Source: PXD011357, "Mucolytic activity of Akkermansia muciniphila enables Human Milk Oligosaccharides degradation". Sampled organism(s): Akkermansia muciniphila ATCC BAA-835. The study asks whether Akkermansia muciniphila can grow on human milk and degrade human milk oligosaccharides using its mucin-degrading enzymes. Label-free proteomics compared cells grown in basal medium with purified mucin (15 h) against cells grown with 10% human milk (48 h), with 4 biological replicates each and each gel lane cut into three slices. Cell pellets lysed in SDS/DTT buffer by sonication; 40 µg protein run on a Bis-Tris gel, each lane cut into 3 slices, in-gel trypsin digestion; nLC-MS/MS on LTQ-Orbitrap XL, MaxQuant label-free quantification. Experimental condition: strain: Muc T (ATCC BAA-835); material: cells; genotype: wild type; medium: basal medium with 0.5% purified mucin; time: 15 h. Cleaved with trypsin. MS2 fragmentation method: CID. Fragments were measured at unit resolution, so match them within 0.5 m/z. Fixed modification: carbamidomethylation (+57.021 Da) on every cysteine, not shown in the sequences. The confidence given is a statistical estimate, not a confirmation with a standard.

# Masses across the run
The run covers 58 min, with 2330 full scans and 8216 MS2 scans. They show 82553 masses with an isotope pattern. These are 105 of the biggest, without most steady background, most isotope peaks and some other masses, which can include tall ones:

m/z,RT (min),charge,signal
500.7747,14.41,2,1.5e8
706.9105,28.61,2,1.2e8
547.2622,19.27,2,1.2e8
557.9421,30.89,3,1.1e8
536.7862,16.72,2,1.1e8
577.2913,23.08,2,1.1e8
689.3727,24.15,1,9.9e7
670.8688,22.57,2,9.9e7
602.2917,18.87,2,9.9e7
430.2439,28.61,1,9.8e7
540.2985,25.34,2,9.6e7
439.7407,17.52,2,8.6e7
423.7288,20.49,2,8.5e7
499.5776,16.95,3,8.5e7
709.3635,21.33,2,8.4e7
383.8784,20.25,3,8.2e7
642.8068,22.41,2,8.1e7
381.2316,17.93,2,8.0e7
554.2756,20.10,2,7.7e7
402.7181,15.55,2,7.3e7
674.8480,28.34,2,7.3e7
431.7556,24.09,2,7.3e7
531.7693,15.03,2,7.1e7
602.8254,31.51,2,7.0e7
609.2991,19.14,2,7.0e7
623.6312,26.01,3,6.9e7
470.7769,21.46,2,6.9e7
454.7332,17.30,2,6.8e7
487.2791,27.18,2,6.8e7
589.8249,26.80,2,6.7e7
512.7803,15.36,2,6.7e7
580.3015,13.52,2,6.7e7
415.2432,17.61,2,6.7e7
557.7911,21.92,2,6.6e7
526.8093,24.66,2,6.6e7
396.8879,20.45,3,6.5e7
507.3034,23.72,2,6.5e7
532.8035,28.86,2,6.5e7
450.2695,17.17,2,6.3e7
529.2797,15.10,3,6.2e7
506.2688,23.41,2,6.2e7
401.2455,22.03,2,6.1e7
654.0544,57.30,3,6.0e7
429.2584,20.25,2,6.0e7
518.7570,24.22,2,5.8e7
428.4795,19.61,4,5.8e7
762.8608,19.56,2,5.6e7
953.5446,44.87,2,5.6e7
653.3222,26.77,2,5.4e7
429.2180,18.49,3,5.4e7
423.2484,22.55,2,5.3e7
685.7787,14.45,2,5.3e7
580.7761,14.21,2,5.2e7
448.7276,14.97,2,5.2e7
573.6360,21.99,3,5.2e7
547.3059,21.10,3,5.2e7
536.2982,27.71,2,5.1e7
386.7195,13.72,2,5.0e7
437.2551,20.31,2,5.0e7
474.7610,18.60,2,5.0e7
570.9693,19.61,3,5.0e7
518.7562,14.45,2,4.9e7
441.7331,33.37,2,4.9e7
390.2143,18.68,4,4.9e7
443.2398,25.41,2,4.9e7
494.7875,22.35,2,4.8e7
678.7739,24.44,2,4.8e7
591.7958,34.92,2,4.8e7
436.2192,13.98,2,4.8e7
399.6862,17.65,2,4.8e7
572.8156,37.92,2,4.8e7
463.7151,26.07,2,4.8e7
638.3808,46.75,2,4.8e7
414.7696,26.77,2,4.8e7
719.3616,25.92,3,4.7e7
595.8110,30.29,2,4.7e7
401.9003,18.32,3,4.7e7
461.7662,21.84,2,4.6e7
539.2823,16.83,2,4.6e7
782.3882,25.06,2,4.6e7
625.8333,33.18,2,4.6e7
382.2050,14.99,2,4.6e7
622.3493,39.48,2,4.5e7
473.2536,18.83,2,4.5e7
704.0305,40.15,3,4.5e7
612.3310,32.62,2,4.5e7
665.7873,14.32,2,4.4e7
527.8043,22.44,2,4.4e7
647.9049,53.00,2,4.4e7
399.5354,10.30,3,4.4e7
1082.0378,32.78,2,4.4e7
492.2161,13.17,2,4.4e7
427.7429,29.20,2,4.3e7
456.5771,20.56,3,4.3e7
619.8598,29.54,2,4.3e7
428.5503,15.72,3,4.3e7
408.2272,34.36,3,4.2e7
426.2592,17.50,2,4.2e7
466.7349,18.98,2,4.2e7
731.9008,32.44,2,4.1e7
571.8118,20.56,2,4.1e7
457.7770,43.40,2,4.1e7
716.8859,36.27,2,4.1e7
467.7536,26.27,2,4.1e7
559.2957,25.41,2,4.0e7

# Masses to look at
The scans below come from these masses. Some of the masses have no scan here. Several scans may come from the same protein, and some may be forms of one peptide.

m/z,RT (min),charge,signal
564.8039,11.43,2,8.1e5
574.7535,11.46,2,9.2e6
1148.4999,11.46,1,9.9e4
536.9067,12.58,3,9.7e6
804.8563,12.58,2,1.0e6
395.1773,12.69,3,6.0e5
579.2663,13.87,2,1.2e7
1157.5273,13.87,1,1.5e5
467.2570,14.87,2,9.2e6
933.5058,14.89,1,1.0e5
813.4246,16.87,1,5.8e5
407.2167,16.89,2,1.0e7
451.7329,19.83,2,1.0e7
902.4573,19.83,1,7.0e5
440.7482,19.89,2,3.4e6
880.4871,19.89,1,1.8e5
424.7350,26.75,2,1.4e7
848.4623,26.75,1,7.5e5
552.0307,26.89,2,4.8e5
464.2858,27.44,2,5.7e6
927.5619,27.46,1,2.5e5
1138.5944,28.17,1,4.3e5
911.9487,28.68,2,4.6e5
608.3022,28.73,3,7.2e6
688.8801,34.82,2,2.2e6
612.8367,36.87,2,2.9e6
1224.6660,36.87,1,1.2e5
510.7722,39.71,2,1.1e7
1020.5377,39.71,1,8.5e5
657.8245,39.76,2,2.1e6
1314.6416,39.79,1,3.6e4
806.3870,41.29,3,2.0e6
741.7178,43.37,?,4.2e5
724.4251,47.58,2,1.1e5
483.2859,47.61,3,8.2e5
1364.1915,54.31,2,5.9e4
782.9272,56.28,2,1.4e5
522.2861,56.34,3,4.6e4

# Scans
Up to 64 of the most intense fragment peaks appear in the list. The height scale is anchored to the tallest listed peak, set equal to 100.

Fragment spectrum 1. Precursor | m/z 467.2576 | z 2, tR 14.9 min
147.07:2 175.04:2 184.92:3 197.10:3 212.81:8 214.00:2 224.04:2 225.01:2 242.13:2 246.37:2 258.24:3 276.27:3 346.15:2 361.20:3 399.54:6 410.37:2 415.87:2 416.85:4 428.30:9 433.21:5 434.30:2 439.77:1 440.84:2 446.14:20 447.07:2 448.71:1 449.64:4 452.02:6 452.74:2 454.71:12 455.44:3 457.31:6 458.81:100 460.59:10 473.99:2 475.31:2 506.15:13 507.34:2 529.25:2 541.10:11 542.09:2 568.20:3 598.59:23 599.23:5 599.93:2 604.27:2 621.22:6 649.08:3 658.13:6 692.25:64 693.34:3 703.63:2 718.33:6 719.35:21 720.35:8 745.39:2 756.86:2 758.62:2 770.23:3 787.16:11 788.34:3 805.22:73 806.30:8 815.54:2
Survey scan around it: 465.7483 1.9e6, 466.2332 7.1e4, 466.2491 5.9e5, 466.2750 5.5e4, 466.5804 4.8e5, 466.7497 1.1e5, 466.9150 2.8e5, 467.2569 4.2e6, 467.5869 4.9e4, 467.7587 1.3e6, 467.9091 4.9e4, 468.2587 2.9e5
What each peak is:
- y4, 506.15
- y5 +D, 621.22
- y6 +A, 692.25
- y7 +I, 805.22
- b4, 428.30
- b6 +MV, 658.13
- b7 +E, 787.16
- b2-NH3, 225.01
- b5-H2O, 541.10
- b7-NH3, 770.23
- y4 isotope, 507.34
- y6 isotope, 693.34
- y7 isotope, 806.30
Rank 1: KIADMVEK (0.99)
Source protein: Isoleucine--tRNA ligase (ileS, B2UM84)

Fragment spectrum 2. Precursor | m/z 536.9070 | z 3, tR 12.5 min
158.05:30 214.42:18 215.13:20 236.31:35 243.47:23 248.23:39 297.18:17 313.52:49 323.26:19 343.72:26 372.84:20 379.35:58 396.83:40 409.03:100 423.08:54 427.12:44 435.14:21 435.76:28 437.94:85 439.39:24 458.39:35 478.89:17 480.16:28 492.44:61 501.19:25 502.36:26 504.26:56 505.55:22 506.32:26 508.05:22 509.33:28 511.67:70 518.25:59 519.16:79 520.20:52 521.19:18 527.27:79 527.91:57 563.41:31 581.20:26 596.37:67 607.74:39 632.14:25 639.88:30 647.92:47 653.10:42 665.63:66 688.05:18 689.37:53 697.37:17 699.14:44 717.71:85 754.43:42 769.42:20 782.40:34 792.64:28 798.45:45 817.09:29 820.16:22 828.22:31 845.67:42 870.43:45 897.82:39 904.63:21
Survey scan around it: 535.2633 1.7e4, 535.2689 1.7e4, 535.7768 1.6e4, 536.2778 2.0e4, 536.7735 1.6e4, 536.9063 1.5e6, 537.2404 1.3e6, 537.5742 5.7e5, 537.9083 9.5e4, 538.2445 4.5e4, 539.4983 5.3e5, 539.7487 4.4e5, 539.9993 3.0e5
What each peak is:
- y4, 563.41
- y7^2+ +GGD, 396.83
- y11^2+, 581.20
- b8^2+, 437.94
- b13^2+, 717.71
- y1-NH3, 158.05
Rank 1: RYEPAAEGGDVCER (0.85)
Source protein: Isoleucine--tRNA ligase (ileS, B2UM84)

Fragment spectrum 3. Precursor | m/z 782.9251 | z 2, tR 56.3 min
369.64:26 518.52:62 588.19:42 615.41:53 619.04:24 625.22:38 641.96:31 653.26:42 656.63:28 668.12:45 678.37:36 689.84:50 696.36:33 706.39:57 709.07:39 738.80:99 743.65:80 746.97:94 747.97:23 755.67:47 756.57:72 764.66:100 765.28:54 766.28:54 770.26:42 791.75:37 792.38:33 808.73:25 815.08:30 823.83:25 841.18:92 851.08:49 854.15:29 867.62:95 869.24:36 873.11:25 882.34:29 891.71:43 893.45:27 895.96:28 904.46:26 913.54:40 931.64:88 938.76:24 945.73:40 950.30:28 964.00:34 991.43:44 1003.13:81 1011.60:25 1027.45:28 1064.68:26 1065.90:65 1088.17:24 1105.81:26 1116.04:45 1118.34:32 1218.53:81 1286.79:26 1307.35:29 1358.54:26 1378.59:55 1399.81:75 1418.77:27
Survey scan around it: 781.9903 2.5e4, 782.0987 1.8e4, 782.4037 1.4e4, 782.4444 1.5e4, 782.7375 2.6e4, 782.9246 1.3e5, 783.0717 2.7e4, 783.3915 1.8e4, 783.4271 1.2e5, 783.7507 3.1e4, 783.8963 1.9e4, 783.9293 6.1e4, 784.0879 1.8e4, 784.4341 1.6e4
What each peak is:
- y6, 678.37
- y8 +II, 904.46
- y9 +S, 991.43
- y10 +N, 1105.81
- y11 +I, 1218.53
- y12 +C, 1378.59
- y12^2+, 689.84
- b13, 1418.77
Rank 1: SVCINSIISSMLLK (0.90)
Source protein: Cell divisionFtsK/SpoIIIE (Amuc_2076, B2UPB4)

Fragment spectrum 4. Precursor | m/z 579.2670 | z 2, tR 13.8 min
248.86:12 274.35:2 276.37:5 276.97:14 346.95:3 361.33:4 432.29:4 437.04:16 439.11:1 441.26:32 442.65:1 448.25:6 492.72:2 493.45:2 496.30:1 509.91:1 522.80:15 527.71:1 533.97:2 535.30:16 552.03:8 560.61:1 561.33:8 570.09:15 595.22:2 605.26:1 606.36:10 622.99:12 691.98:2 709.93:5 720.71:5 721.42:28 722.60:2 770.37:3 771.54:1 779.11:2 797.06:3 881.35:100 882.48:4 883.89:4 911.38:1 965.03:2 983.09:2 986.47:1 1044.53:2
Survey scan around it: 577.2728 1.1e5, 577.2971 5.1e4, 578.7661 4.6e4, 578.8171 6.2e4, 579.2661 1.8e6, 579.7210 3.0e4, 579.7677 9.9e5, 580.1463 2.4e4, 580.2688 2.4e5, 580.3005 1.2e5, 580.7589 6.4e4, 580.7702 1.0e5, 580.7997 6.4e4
What each peak is:
- y4, 448.25
- y5 +S, 535.30
- y6 +A, 606.36
- y7 +D, 721.42
- y8 +C, 881.35
- y8^2+, 441.26
- y9^2+ +Y, 522.80
- b2 +LY, 276.97
- b3 +C, 437.04
- b4 +D, 552.03
- b5 +A, 622.99
- b7 +SS, 797.06
- b6-H2O, 691.98
- a2, 248.86
- precursor-H2O^2+, 570.09
- y7 isotope, 722.60
- y8 isotope, 882.48
Rank 1: LYCDASSSVR (0.99)
Source protein: Isoleucine--tRNA ligase (ileS, B2UM84)

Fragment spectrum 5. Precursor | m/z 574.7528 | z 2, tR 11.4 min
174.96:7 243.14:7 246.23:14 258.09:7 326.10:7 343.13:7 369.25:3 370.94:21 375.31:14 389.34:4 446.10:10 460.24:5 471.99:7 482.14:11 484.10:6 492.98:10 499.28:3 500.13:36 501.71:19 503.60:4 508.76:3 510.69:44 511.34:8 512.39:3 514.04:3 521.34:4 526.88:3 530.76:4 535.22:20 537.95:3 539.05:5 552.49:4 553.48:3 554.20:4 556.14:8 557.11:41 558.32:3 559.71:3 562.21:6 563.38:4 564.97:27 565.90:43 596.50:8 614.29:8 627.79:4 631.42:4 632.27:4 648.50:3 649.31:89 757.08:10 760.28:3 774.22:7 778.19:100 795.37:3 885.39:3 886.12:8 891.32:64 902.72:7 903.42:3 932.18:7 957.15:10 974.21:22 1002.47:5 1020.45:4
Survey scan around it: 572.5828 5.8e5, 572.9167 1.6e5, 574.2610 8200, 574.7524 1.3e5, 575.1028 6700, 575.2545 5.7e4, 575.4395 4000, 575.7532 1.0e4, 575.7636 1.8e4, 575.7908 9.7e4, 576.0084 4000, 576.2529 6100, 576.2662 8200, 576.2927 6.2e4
What each peak is:
- y1 +R, 174.96
- y2 +A, 246.23
- y3 +E, 375.31
- y4 +C, 535.22
- y5 +N, 649.31
- y6 +E, 778.19
- y7 +L, 891.32
- y7^2+, 446.10
- y8 +E, 1020.45
- y8^2+, 510.69
- b3 +GAE, 258.09
- b4 +L, 370.94
- b5 +E, 500.13
- b6 +N, 614.29
- b7 +C, 774.22
- b8 +E, 903.42
- b9 +A, 974.21
- y5-NH3, 632.27
- y6-H2O, 760.28
- y8-H2O, 1002.47
- y8-H2O^2+, 501.71
- b5-H2O, 482.14
- b7-NH3, 757.08
- b8-H2O, 885.39
- a4, 343.13
- precursor-H2O^2+, 565.90
Rank 1: GAELENCEAR (0.99)
Source protein: Isoleucine--tRNA ligase (ileS, B2UM84)

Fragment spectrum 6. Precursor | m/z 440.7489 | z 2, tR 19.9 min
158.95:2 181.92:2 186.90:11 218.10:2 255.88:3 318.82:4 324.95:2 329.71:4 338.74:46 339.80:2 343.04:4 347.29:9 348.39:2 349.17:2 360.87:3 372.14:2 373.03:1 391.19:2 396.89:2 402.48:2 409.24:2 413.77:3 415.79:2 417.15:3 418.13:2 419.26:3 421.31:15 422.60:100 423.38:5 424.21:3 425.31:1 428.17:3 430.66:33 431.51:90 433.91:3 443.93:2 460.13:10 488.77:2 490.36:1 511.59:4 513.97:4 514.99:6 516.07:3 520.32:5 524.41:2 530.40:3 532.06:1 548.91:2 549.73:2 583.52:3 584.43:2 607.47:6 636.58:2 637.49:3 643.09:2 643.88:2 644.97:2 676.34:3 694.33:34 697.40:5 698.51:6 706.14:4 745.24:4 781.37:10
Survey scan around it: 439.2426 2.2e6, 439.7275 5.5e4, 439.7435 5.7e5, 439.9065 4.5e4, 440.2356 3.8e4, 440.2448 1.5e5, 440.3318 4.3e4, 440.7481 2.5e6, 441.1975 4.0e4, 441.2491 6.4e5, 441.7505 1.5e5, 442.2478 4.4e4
What each peak is:
- y3 +FVR, 421.31
- y4 +V, 520.32
- y6 +SS, 694.33
- y7 +S, 781.37
- b2 +VS, 186.90
- b5 +SSV, 460.13
- y6-H2O, 676.34
- y6-H2O^2+, 338.74
- b4-H2O, 343.04
- a2, 158.95
- precursor-H2O^2+, 431.51
Rank 1: VSSSVFVR (0.99)
Source protein: Isoleucine--tRNA ligase (ileS, B2UM84)

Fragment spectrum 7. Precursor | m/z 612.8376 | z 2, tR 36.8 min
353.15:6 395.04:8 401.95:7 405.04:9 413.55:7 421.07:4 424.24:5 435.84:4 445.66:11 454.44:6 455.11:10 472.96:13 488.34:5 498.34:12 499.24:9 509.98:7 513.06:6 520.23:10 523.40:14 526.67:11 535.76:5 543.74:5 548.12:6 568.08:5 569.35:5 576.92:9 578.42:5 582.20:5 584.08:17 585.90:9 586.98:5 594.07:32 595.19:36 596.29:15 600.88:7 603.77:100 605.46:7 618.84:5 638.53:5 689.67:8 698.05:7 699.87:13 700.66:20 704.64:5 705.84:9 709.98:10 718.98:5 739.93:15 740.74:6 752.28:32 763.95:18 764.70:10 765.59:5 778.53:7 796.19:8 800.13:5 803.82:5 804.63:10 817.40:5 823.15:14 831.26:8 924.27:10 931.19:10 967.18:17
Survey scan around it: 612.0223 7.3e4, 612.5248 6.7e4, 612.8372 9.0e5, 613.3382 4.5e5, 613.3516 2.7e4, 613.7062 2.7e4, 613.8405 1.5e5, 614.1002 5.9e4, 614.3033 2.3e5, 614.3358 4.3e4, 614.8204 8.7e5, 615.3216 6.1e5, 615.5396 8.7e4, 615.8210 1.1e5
What each peak is:
- y4, 520.23
- y6 +MT, 752.28
- y7 +A, 823.15
- y8 +T, 924.27
- y9^2+ +Q, 526.67
- b4, 401.95
- b5 +A, 472.96
- b9, 931.19
- b5-H2O, 455.11
- b6-H2O, 585.90
- b8-H2O, 800.13
- precursor-H2O^2+, 603.77
Rank 1: ATQTAMTIIFK (0.99)
Source protein: Isoleucine--tRNA ligase (ileS, B2UM84)

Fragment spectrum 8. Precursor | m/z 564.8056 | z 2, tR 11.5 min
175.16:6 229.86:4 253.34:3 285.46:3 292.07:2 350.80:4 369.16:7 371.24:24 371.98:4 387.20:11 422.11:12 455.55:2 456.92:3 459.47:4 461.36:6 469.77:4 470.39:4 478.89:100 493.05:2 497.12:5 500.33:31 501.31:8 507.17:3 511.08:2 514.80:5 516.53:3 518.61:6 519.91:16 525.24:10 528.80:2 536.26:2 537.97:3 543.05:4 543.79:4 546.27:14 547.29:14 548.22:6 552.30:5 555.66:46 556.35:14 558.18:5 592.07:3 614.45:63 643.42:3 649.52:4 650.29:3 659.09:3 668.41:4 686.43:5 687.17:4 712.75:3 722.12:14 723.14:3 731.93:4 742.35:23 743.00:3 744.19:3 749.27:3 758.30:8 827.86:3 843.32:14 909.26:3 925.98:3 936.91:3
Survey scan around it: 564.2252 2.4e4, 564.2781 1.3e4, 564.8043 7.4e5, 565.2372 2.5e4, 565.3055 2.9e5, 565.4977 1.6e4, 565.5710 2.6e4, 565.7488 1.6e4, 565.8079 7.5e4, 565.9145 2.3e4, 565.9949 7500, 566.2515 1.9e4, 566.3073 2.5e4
What each peak is:
- y1 +R, 175.16
- y3 +PV, 371.24
- y4 +E, 500.33
- y5 +N, 614.45
- y6 +K, 742.35
- y7 +T, 843.32
- y7^2+, 422.11
- y8^2+ +L, 478.89
- b4, 387.20
- b7 +KNE, 758.30
- b4-H2O, 369.16
- precursor-H2O^2+, 555.66
- y4 isotope, 501.31
Rank 1: GDLTKNEPVR (0.99)
Source protein: Isoleucine--tRNA ligase (ileS, B2UM84)

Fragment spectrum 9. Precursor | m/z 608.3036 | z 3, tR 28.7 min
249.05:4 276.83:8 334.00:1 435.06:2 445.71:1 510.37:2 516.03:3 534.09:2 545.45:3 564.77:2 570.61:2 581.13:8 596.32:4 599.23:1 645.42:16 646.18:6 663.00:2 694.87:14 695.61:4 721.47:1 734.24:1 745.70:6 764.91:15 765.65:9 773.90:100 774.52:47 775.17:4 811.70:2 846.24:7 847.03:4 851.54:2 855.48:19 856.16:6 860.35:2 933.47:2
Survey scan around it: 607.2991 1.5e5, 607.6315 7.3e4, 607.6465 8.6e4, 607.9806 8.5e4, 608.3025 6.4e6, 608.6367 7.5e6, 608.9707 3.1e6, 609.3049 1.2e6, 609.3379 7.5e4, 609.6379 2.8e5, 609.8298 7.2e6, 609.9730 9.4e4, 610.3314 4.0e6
What each peak is:
- y7, 933.47
- y8^2+ +R, 545.45
- y9^2+ +A, 581.13
- y10^2+ +E, 645.42
- y11^2+ +V, 694.87
- y12^2+ +T, 745.70
- y13^2+ +G, 773.90
- y14^2+ +Y, 855.48
- b2 +IY, 276.83
- b5 +GTV, 534.09
- b7 +EA, 734.24
- y13-H2O^2+, 764.91
- y14-H2O^2+, 846.24
- a2, 249.05
Rank 1: IYGTVEARPDWCISR (0.99)
Source protein: Isoleucine--tRNA ligase (ileS, B2UM84)

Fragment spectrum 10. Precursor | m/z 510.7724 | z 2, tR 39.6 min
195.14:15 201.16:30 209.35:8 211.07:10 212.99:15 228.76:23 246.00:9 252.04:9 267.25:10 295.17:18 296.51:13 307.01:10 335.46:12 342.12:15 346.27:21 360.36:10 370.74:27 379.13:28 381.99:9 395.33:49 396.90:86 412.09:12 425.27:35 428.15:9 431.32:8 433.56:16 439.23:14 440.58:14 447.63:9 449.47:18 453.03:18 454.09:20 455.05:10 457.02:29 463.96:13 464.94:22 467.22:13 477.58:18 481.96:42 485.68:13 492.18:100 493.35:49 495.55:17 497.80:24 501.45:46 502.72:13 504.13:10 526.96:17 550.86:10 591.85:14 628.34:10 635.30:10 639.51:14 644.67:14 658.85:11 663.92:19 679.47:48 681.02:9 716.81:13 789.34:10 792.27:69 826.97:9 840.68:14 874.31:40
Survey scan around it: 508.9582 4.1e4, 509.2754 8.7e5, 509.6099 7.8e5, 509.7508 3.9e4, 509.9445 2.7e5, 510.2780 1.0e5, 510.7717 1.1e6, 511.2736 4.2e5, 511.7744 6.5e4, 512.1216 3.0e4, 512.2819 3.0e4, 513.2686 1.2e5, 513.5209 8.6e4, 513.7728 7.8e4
What each peak is:
- y3 +AQK, 346.27
- y6 +DAF, 679.47
- y7 +L, 792.27
- y7^2+, 396.90
- b3 +DLL, 342.12
- b4 +D, 457.02
- b8, 874.31
- b2-H2O, 211.07
- a2, 201.16
- precursor-H2O^2+, 501.45
Rank 1: DLLDAFAQK (0.99)
Source protein: Isoleucine--tRNA ligase (ileS, B2UM84)

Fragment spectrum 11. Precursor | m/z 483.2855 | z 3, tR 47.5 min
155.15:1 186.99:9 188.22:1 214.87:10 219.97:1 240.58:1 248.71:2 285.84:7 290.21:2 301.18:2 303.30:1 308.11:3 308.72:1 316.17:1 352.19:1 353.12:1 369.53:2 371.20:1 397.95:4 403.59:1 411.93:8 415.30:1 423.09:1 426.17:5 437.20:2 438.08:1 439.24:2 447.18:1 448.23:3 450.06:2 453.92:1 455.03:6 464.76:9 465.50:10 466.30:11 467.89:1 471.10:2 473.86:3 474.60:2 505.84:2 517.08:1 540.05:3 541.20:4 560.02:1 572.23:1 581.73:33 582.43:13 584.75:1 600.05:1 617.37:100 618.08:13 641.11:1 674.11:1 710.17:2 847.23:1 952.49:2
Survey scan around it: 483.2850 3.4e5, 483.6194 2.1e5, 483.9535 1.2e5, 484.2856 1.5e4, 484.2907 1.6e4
What each peak is:
- y9^2+, 581.73
- y10^2+ +A, 617.37
- b2 +TL, 214.87
- a2, 186.99
- y10^3+ or y6^2+, 411.93
Rank 1: TLAPIELWHVLR (0.99)
Source protein: HNH Cas9-type domain-containing protein (Amuc_2010, B2UP49)

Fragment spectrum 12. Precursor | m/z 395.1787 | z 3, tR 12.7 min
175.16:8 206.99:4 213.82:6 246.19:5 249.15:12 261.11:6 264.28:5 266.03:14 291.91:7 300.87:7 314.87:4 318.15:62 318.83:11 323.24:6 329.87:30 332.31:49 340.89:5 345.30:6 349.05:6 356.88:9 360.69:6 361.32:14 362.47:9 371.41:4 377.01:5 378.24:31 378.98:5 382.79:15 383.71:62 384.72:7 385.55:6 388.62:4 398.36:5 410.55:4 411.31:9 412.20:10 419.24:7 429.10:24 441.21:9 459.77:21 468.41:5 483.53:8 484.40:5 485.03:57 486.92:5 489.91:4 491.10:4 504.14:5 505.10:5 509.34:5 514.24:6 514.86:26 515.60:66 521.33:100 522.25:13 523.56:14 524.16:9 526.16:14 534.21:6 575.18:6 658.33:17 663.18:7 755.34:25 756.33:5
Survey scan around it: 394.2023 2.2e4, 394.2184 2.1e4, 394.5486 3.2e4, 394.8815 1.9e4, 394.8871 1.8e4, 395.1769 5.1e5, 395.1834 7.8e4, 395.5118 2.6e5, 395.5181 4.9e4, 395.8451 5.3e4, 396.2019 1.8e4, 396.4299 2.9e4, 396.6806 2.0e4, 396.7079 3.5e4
What each peak is:
- y1 +R, 175.16
- y2 +W, 361.32
- y3 +C, 521.33
- y4 +H, 658.33
- y4^2+, 329.87
- y5 +P, 755.34
- y5^2+, 378.24
- y6^2+ +Y, 459.77
- y7^2+ +Q, 523.56
- b2 +HQ, 266.03
- b3 +Y, 429.10
- b4 +P, 526.16
- b5 +H, 663.18
- b5^2+, 332.31
- b2-NH3, 249.15
- b3-H2O, 411.31
- b6^2+ or b3-NH3, 412.20
- y3 isotope, 522.25
- y5 isotope, 756.33
Rank 1: HQYPHCWR (0.99)
Source protein: Isoleucine--tRNA ligase (ileS, B2UM84)

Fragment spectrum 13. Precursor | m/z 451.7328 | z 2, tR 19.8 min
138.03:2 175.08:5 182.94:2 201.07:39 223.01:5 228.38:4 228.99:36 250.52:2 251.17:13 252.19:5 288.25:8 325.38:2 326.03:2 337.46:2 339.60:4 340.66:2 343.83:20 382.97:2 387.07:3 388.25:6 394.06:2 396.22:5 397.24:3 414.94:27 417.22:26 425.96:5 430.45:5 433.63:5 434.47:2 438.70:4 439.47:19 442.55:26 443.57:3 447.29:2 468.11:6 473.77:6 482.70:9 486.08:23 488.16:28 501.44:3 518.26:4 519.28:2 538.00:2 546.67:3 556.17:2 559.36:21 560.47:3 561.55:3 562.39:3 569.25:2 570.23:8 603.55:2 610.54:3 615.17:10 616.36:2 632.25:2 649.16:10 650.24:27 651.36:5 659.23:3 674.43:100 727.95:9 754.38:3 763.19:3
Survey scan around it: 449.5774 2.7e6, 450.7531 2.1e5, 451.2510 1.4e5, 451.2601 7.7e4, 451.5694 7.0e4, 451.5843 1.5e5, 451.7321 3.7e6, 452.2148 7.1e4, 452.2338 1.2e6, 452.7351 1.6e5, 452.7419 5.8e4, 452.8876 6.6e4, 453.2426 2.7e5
What each peak is:
- y1 +R, 175.08
- y2 +I, 288.25
- y3 +E, 417.22
- y4 +A, 488.16
- y5 +A, 559.36
- y6 +D, 674.43
- b2 +DL, 228.99
- b3 +D, 343.83
- b4 +A, 414.94
- b5 +A, 486.08
- b6 +E, 615.17
- b3-H2O, 326.03
- b5-H2O, 468.11
- a2, 201.07
- precursor-H2O^2+, 442.55
- y5 isotope, 560.47
- b6 isotope, 616.36
Rank 1: DLDAAEIR (0.99)
Source protein: Isoleucine--tRNA ligase (ileS, B2UM84)

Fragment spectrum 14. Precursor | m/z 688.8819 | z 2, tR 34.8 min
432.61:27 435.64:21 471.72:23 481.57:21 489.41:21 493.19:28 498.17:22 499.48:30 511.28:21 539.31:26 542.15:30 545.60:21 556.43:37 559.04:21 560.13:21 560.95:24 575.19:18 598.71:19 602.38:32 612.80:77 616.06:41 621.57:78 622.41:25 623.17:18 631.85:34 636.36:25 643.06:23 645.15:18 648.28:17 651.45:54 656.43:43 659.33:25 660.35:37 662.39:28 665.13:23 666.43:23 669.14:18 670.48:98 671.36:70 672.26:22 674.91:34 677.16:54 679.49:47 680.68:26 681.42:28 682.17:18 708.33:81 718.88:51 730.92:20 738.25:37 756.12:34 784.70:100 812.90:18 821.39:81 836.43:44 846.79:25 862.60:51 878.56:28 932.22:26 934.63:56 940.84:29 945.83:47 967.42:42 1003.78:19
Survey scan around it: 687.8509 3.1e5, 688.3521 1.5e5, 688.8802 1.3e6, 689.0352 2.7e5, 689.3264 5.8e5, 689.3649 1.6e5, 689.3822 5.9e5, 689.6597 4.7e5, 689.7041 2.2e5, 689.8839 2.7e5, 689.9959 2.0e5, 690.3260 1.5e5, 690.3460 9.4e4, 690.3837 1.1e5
What each peak is:
- y5, 621.57
- y6 +S, 708.33
- y7 +L, 821.39
- y8 +I, 934.63
- b6, 556.43
- b6-NH3, 539.31
- y5 isotope, 622.41
Rank 1: SGIGQILSPSVYR (0.99)
Source protein: HNH Cas9-type domain-containing protein (Amuc_2010, B2UP49)

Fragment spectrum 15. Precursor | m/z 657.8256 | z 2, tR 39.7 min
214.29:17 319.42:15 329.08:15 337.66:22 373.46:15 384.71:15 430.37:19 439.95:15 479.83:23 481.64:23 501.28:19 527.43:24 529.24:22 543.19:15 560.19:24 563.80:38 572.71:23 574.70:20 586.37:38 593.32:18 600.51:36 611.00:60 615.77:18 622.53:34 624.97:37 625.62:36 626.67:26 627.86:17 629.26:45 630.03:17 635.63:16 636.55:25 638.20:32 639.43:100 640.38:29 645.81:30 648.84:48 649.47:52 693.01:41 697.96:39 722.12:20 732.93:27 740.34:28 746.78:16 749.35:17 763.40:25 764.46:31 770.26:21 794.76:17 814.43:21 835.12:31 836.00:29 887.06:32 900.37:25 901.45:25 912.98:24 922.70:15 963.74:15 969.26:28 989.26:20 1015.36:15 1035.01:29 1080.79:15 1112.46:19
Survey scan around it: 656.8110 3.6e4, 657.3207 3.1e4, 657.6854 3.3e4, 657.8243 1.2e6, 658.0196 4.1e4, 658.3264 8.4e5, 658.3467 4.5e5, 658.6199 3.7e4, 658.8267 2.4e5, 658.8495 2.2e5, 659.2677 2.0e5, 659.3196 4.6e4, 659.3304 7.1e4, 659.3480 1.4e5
What each peak is:
- y4, 479.83
- y6 +FI, 740.34
- y7 +F, 887.06
- y8 +Q, 1015.36
- y9^2+ +E, 572.71
- y10^2+ +V, 622.53
- b6, 722.12
- b7 +I, 835.12
- precursor-H2O^2+, 648.84
- precursor-NH3^2+, 649.47
Rank 1: AVEQFFISMDK (0.99)
Source protein: Isoleucine--tRNA ligase (ileS, B2UM84)

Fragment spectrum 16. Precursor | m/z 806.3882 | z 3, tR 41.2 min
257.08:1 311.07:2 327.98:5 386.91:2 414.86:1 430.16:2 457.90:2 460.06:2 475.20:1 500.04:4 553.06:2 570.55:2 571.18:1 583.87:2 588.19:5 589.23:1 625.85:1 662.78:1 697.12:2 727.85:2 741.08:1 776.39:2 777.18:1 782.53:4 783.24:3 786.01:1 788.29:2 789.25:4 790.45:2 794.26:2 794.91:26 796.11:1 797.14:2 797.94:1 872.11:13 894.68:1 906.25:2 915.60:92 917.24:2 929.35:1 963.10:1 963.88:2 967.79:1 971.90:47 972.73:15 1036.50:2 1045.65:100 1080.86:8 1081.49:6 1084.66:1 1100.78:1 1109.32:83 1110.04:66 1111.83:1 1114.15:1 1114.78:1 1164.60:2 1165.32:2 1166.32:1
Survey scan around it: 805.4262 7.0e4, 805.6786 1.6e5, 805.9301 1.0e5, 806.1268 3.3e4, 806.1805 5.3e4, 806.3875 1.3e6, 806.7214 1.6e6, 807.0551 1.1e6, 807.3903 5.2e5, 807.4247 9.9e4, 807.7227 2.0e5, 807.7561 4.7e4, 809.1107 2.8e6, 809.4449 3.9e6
What each peak is:
- y17^2+, 915.60
- y18^2+ +I, 971.90
- y19^2+ +F, 1045.65
- y20^2+ +A, 1080.86
- y21^2+ +G, 1109.32
- b4, 327.98
- b6 +FI, 588.19
- y7-H2O, 783.24
- y22-H2O^2+, 1164.60
- b4-NH3, 311.07
- y16^2+ or y8, 872.11
- b6 isotope, 589.23
Rank 1: AQGAFISDDEVEALVAHCASQAK (0.99)
Source protein: Cell divisionFtsK/SpoIIIE (Amuc_2076, B2UPB4)

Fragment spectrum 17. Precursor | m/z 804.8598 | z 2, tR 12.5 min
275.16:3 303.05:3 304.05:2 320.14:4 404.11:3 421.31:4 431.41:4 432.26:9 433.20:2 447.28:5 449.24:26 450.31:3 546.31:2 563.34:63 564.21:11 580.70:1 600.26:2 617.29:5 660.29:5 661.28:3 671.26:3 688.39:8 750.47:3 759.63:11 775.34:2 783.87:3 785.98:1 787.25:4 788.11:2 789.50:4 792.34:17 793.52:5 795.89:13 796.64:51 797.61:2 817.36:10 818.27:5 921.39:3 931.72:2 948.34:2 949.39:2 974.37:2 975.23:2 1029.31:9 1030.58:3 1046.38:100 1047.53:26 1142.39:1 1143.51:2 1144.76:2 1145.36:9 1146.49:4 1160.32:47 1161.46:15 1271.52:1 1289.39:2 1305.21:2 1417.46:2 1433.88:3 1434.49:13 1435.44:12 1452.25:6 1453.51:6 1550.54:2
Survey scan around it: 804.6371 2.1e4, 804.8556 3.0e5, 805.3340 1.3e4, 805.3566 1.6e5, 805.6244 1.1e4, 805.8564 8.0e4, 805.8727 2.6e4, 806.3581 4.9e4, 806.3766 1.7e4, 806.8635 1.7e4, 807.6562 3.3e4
What each peak is:
- y4, 563.34
- y7 +GGD, 792.34
- y8 +E, 921.39
- y11 +PAA, 1160.32
- y12 +E, 1289.39
- b2 +RY, 320.14
- b3 +E, 449.24
- b5 +PA, 617.29
- b6 +A, 688.39
- b7 +E, 817.36
- b10 +GGD, 1046.38
- b11 +V, 1145.36
- b13 +CE, 1434.49
- y3-NH3, 447.28
- y7-NH3, 775.34
- y9-H2O, 974.37
- y12-H2O, 1271.52
- b2-NH3, 303.05
- b3-NH3, 432.26
- b5-NH3, 600.26
- b6-NH3, 671.26
- b10-NH3, 1029.31
- a3, 421.31
- a7, 789.50
- precursor-H2O^2+, 795.89
- precursor-NH3^2+, 796.64
- b3-NH3 isotope, 433.20
- b3 isotope, 450.31
- y4 isotope, 564.21
- y7 isotope, 793.52
- b7 isotope, 818.27
- y9-H2O isotope, 975.23
- b10 isotope, 1047.53
- b11 isotope, 1146.49
- y11 isotope, 1161.46
- b13 isotope, 1435.44
Rank 1: RYEPAAEGGDVCER (0.99)
Source protein: Isoleucine--tRNA ligase (ileS, B2UM84)

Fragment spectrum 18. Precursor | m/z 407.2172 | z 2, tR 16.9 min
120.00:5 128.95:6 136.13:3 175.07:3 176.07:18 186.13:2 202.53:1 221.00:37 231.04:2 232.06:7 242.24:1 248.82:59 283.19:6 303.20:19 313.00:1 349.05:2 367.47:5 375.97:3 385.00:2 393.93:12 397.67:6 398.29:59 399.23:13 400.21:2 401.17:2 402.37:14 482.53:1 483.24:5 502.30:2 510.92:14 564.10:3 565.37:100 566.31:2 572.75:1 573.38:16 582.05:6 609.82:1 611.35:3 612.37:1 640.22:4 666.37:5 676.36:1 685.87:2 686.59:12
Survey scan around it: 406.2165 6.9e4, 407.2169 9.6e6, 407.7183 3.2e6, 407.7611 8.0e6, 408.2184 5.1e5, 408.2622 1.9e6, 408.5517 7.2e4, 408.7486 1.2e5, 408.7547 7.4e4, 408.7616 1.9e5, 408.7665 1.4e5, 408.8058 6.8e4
What each peak is:
- y1 +R, 175.07
- y2 +G, 232.06
- y3 +A, 303.20
- y4 +V, 402.37
- y5 +Y, 565.37
- y5^2+, 283.19
- y6 +T, 666.37
- b2 +FT, 248.82
- b4 +YV, 510.92
- b5 +A, 582.05
- b3-H2O, 393.93
- b5-H2O, 564.10
- a2, 221.00
- a4, 483.24
- a6, 611.35
- precursor-H2O^2+, 398.29
- immonium Y, 136.13
- y5 isotope, 566.31
Rank 1: FTYVAGR (0.99)
Source protein: Isoleucine--tRNA ligase (ileS, B2UM84)

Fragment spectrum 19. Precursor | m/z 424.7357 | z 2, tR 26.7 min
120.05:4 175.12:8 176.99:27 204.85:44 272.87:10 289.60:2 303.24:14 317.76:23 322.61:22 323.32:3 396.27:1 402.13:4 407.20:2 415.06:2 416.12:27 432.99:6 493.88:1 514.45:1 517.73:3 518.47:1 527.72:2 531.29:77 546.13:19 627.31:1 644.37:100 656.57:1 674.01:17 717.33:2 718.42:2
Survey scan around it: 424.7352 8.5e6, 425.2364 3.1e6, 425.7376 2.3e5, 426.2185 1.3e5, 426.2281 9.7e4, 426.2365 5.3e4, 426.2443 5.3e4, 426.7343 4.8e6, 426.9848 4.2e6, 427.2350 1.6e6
What each peak is:
- y1 +R, 175.12
- y2 +Q, 303.24
- y3 +I, 416.12
- y4 +D, 531.29
- y5 +I, 644.37
- y5^2+, 322.61
- b2 +GF, 204.85
- b3 +I, 317.76
- b4 +D, 432.99
- b5 +I, 546.13
- b6 +Q, 674.01
- a2, 176.99
- immonium F, 120.05
Rank 1: GFIDIQR (0.99)
Source protein: Isoleucine--tRNA ligase (ileS, B2UM84)

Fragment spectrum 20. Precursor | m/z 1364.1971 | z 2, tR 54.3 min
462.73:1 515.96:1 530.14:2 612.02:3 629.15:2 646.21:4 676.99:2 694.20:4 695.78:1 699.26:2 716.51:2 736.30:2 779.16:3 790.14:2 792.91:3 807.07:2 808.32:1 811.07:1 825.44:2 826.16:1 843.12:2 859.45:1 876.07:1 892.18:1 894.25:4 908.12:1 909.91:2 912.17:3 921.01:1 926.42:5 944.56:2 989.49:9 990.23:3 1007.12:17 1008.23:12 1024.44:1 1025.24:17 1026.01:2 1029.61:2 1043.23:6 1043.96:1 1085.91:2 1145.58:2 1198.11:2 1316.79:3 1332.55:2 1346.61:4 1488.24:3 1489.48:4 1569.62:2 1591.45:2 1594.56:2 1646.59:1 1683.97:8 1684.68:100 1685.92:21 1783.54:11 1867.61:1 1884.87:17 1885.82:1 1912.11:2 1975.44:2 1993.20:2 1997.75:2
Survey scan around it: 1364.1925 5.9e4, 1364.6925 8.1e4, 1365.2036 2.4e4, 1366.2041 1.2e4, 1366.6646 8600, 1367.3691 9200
What each peak is:
- y15, 1684.68
- y16 +V, 1783.54
- y17 +T, 1884.87
- b10, 1043.23
- y18-H2O^2+, 990.23
- b6-NH3, 612.02
- b9-H2O, 926.42
- b10-H2O, 1025.24
- y17 isotope, 1885.82
Rank 1: NNEASITLTVPVNESEDVVALLEDR (0.90)
Source protein: Isoleucine--tRNA ligase (ileS, B2UM84)

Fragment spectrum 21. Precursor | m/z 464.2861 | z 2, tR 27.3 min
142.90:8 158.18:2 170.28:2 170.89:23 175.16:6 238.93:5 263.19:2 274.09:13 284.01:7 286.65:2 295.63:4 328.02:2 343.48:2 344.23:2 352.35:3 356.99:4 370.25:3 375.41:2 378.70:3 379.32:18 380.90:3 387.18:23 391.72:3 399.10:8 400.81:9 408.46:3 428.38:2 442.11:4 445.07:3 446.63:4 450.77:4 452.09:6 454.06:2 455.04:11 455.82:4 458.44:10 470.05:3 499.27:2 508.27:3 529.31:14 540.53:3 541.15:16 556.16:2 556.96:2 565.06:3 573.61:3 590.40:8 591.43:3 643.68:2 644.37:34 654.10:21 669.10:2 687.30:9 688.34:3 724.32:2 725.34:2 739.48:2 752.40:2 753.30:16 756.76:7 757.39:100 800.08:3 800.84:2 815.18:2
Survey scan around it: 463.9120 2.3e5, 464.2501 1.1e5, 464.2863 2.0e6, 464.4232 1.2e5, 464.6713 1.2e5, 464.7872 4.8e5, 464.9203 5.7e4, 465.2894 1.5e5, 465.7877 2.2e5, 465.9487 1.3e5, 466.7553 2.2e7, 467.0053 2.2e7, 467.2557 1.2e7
What each peak is:
- y1 +R, 175.16
- y2 +V, 274.09
- y3 +L, 387.18
- y4 +A, 458.44
- y5 +A, 529.31
- y6 +D, 644.37
- y7 +L, 757.39
- y7^2+, 379.32
- b2 +AV, 170.89
- b3 +L, 284.01
- b4 +D, 399.10
- b5 +A, 470.05
- b6 +A, 541.15
- b7 +L, 654.10
- b8 +V, 753.30
- b5-H2O, 452.09
- precursor-H2O^2+, 455.04
Rank 1: AVLDAALVR (0.99)
Source protein: Isoleucine--tRNA ligase (ileS, B2UM84)

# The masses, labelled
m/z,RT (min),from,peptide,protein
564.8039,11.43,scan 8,GDLTKNEPVR,ileS
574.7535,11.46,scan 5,GAELENCEAR,ileS
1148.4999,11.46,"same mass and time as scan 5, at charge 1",GAELENCEAR,ileS
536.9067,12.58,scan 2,RYEPAAEGGDVCER,ileS
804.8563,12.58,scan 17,RYEPAAEGGDVCER,ileS
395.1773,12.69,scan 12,HQYPHCWR,ileS
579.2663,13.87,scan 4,LYCDASSSVR,ileS
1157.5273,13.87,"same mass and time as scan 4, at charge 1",LYCDASSSVR,ileS
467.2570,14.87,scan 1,KIADMVEK,ileS
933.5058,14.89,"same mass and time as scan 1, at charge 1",KIADMVEK,ileS
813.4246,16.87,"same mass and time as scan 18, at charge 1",FTYVAGR,ileS
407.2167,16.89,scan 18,FTYVAGR,ileS
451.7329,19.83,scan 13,DLDAAEIR,ileS
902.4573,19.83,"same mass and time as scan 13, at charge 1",DLDAAEIR,ileS
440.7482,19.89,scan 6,VSSSVFVR,ileS
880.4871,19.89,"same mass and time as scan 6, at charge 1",VSSSVFVR,ileS
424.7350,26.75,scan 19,GFIDIQR,ileS
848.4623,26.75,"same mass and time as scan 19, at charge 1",GFIDIQR,ileS
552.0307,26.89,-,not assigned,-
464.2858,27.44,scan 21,AVLDAALVR,ileS
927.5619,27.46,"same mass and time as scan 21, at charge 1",AVLDAALVR,ileS
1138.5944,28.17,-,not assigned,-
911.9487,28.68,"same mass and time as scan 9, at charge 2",IYGTVEARPDWCISR,ileS
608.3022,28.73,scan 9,IYGTVEARPDWCISR,ileS
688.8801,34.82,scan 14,SGIGQILSPSVYR,HNH Cas9-type domain-containing protein (B2UP49)
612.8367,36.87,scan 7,ATQTAMTIIFK,ileS
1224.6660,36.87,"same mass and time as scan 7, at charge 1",ATQTAMTIIFK,ileS
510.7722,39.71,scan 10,DLLDAFAQK,ileS
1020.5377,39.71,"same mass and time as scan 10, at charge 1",DLLDAFAQK,ileS
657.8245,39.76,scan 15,AVEQFFISMDK,ileS
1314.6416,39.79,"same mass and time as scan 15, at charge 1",AVEQFFISMDK,ileS
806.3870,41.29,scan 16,AQGAFISDDEVEALVAHCASQAK,Cell divisionFtsK/SpoIIIE (B2UPB4)
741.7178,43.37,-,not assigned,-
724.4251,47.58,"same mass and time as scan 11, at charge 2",TLAPIELWHVLR,HNH Cas9-type domain-containing protein (B2UP49)
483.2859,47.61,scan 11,TLAPIELWHVLR,HNH Cas9-type domain-containing protein (B2UP49)
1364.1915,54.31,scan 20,NNEASITLTVPVNESEDVVALLEDR,ileS
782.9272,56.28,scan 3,SVCINSIISSMLLK,Cell divisionFtsK/SpoIIIE (B2UPB4)
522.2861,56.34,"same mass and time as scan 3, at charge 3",SVCINSIISSMLLK,Cell divisionFtsK/SpoIIIE (B2UPB4)

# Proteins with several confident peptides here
- Scans 1, 2, 4, 5, 6, 7, 8, 9, 10, 12, 13, 15, 17, 18, 19, 20 and 21: 16 peptides of Isoleucine--tRNA ligase (ileS, B2UM84). These scans cover residues 23-32, 118-125, 134-140, 208-215, 251-257, 272-280, 294-303, 398-405, 414-424, 447-461, 479-495, 733-742, 745-755, 829-853 and 890-903 of its 909 residues.
- Scans 3 and 16: 2 peptides of Cell divisionFtsK/SpoIIIE (Amuc_2076, B2UPB4). These scans cover residues 466-479 and 708-730 of its 818 residues.
- Scans 11 and 14: 2 peptides of HNH Cas9-type domain-containing protein (Amuc_2010, B2UP49). These scans cover residues 107-118 and 397-409 of its 1101 residues.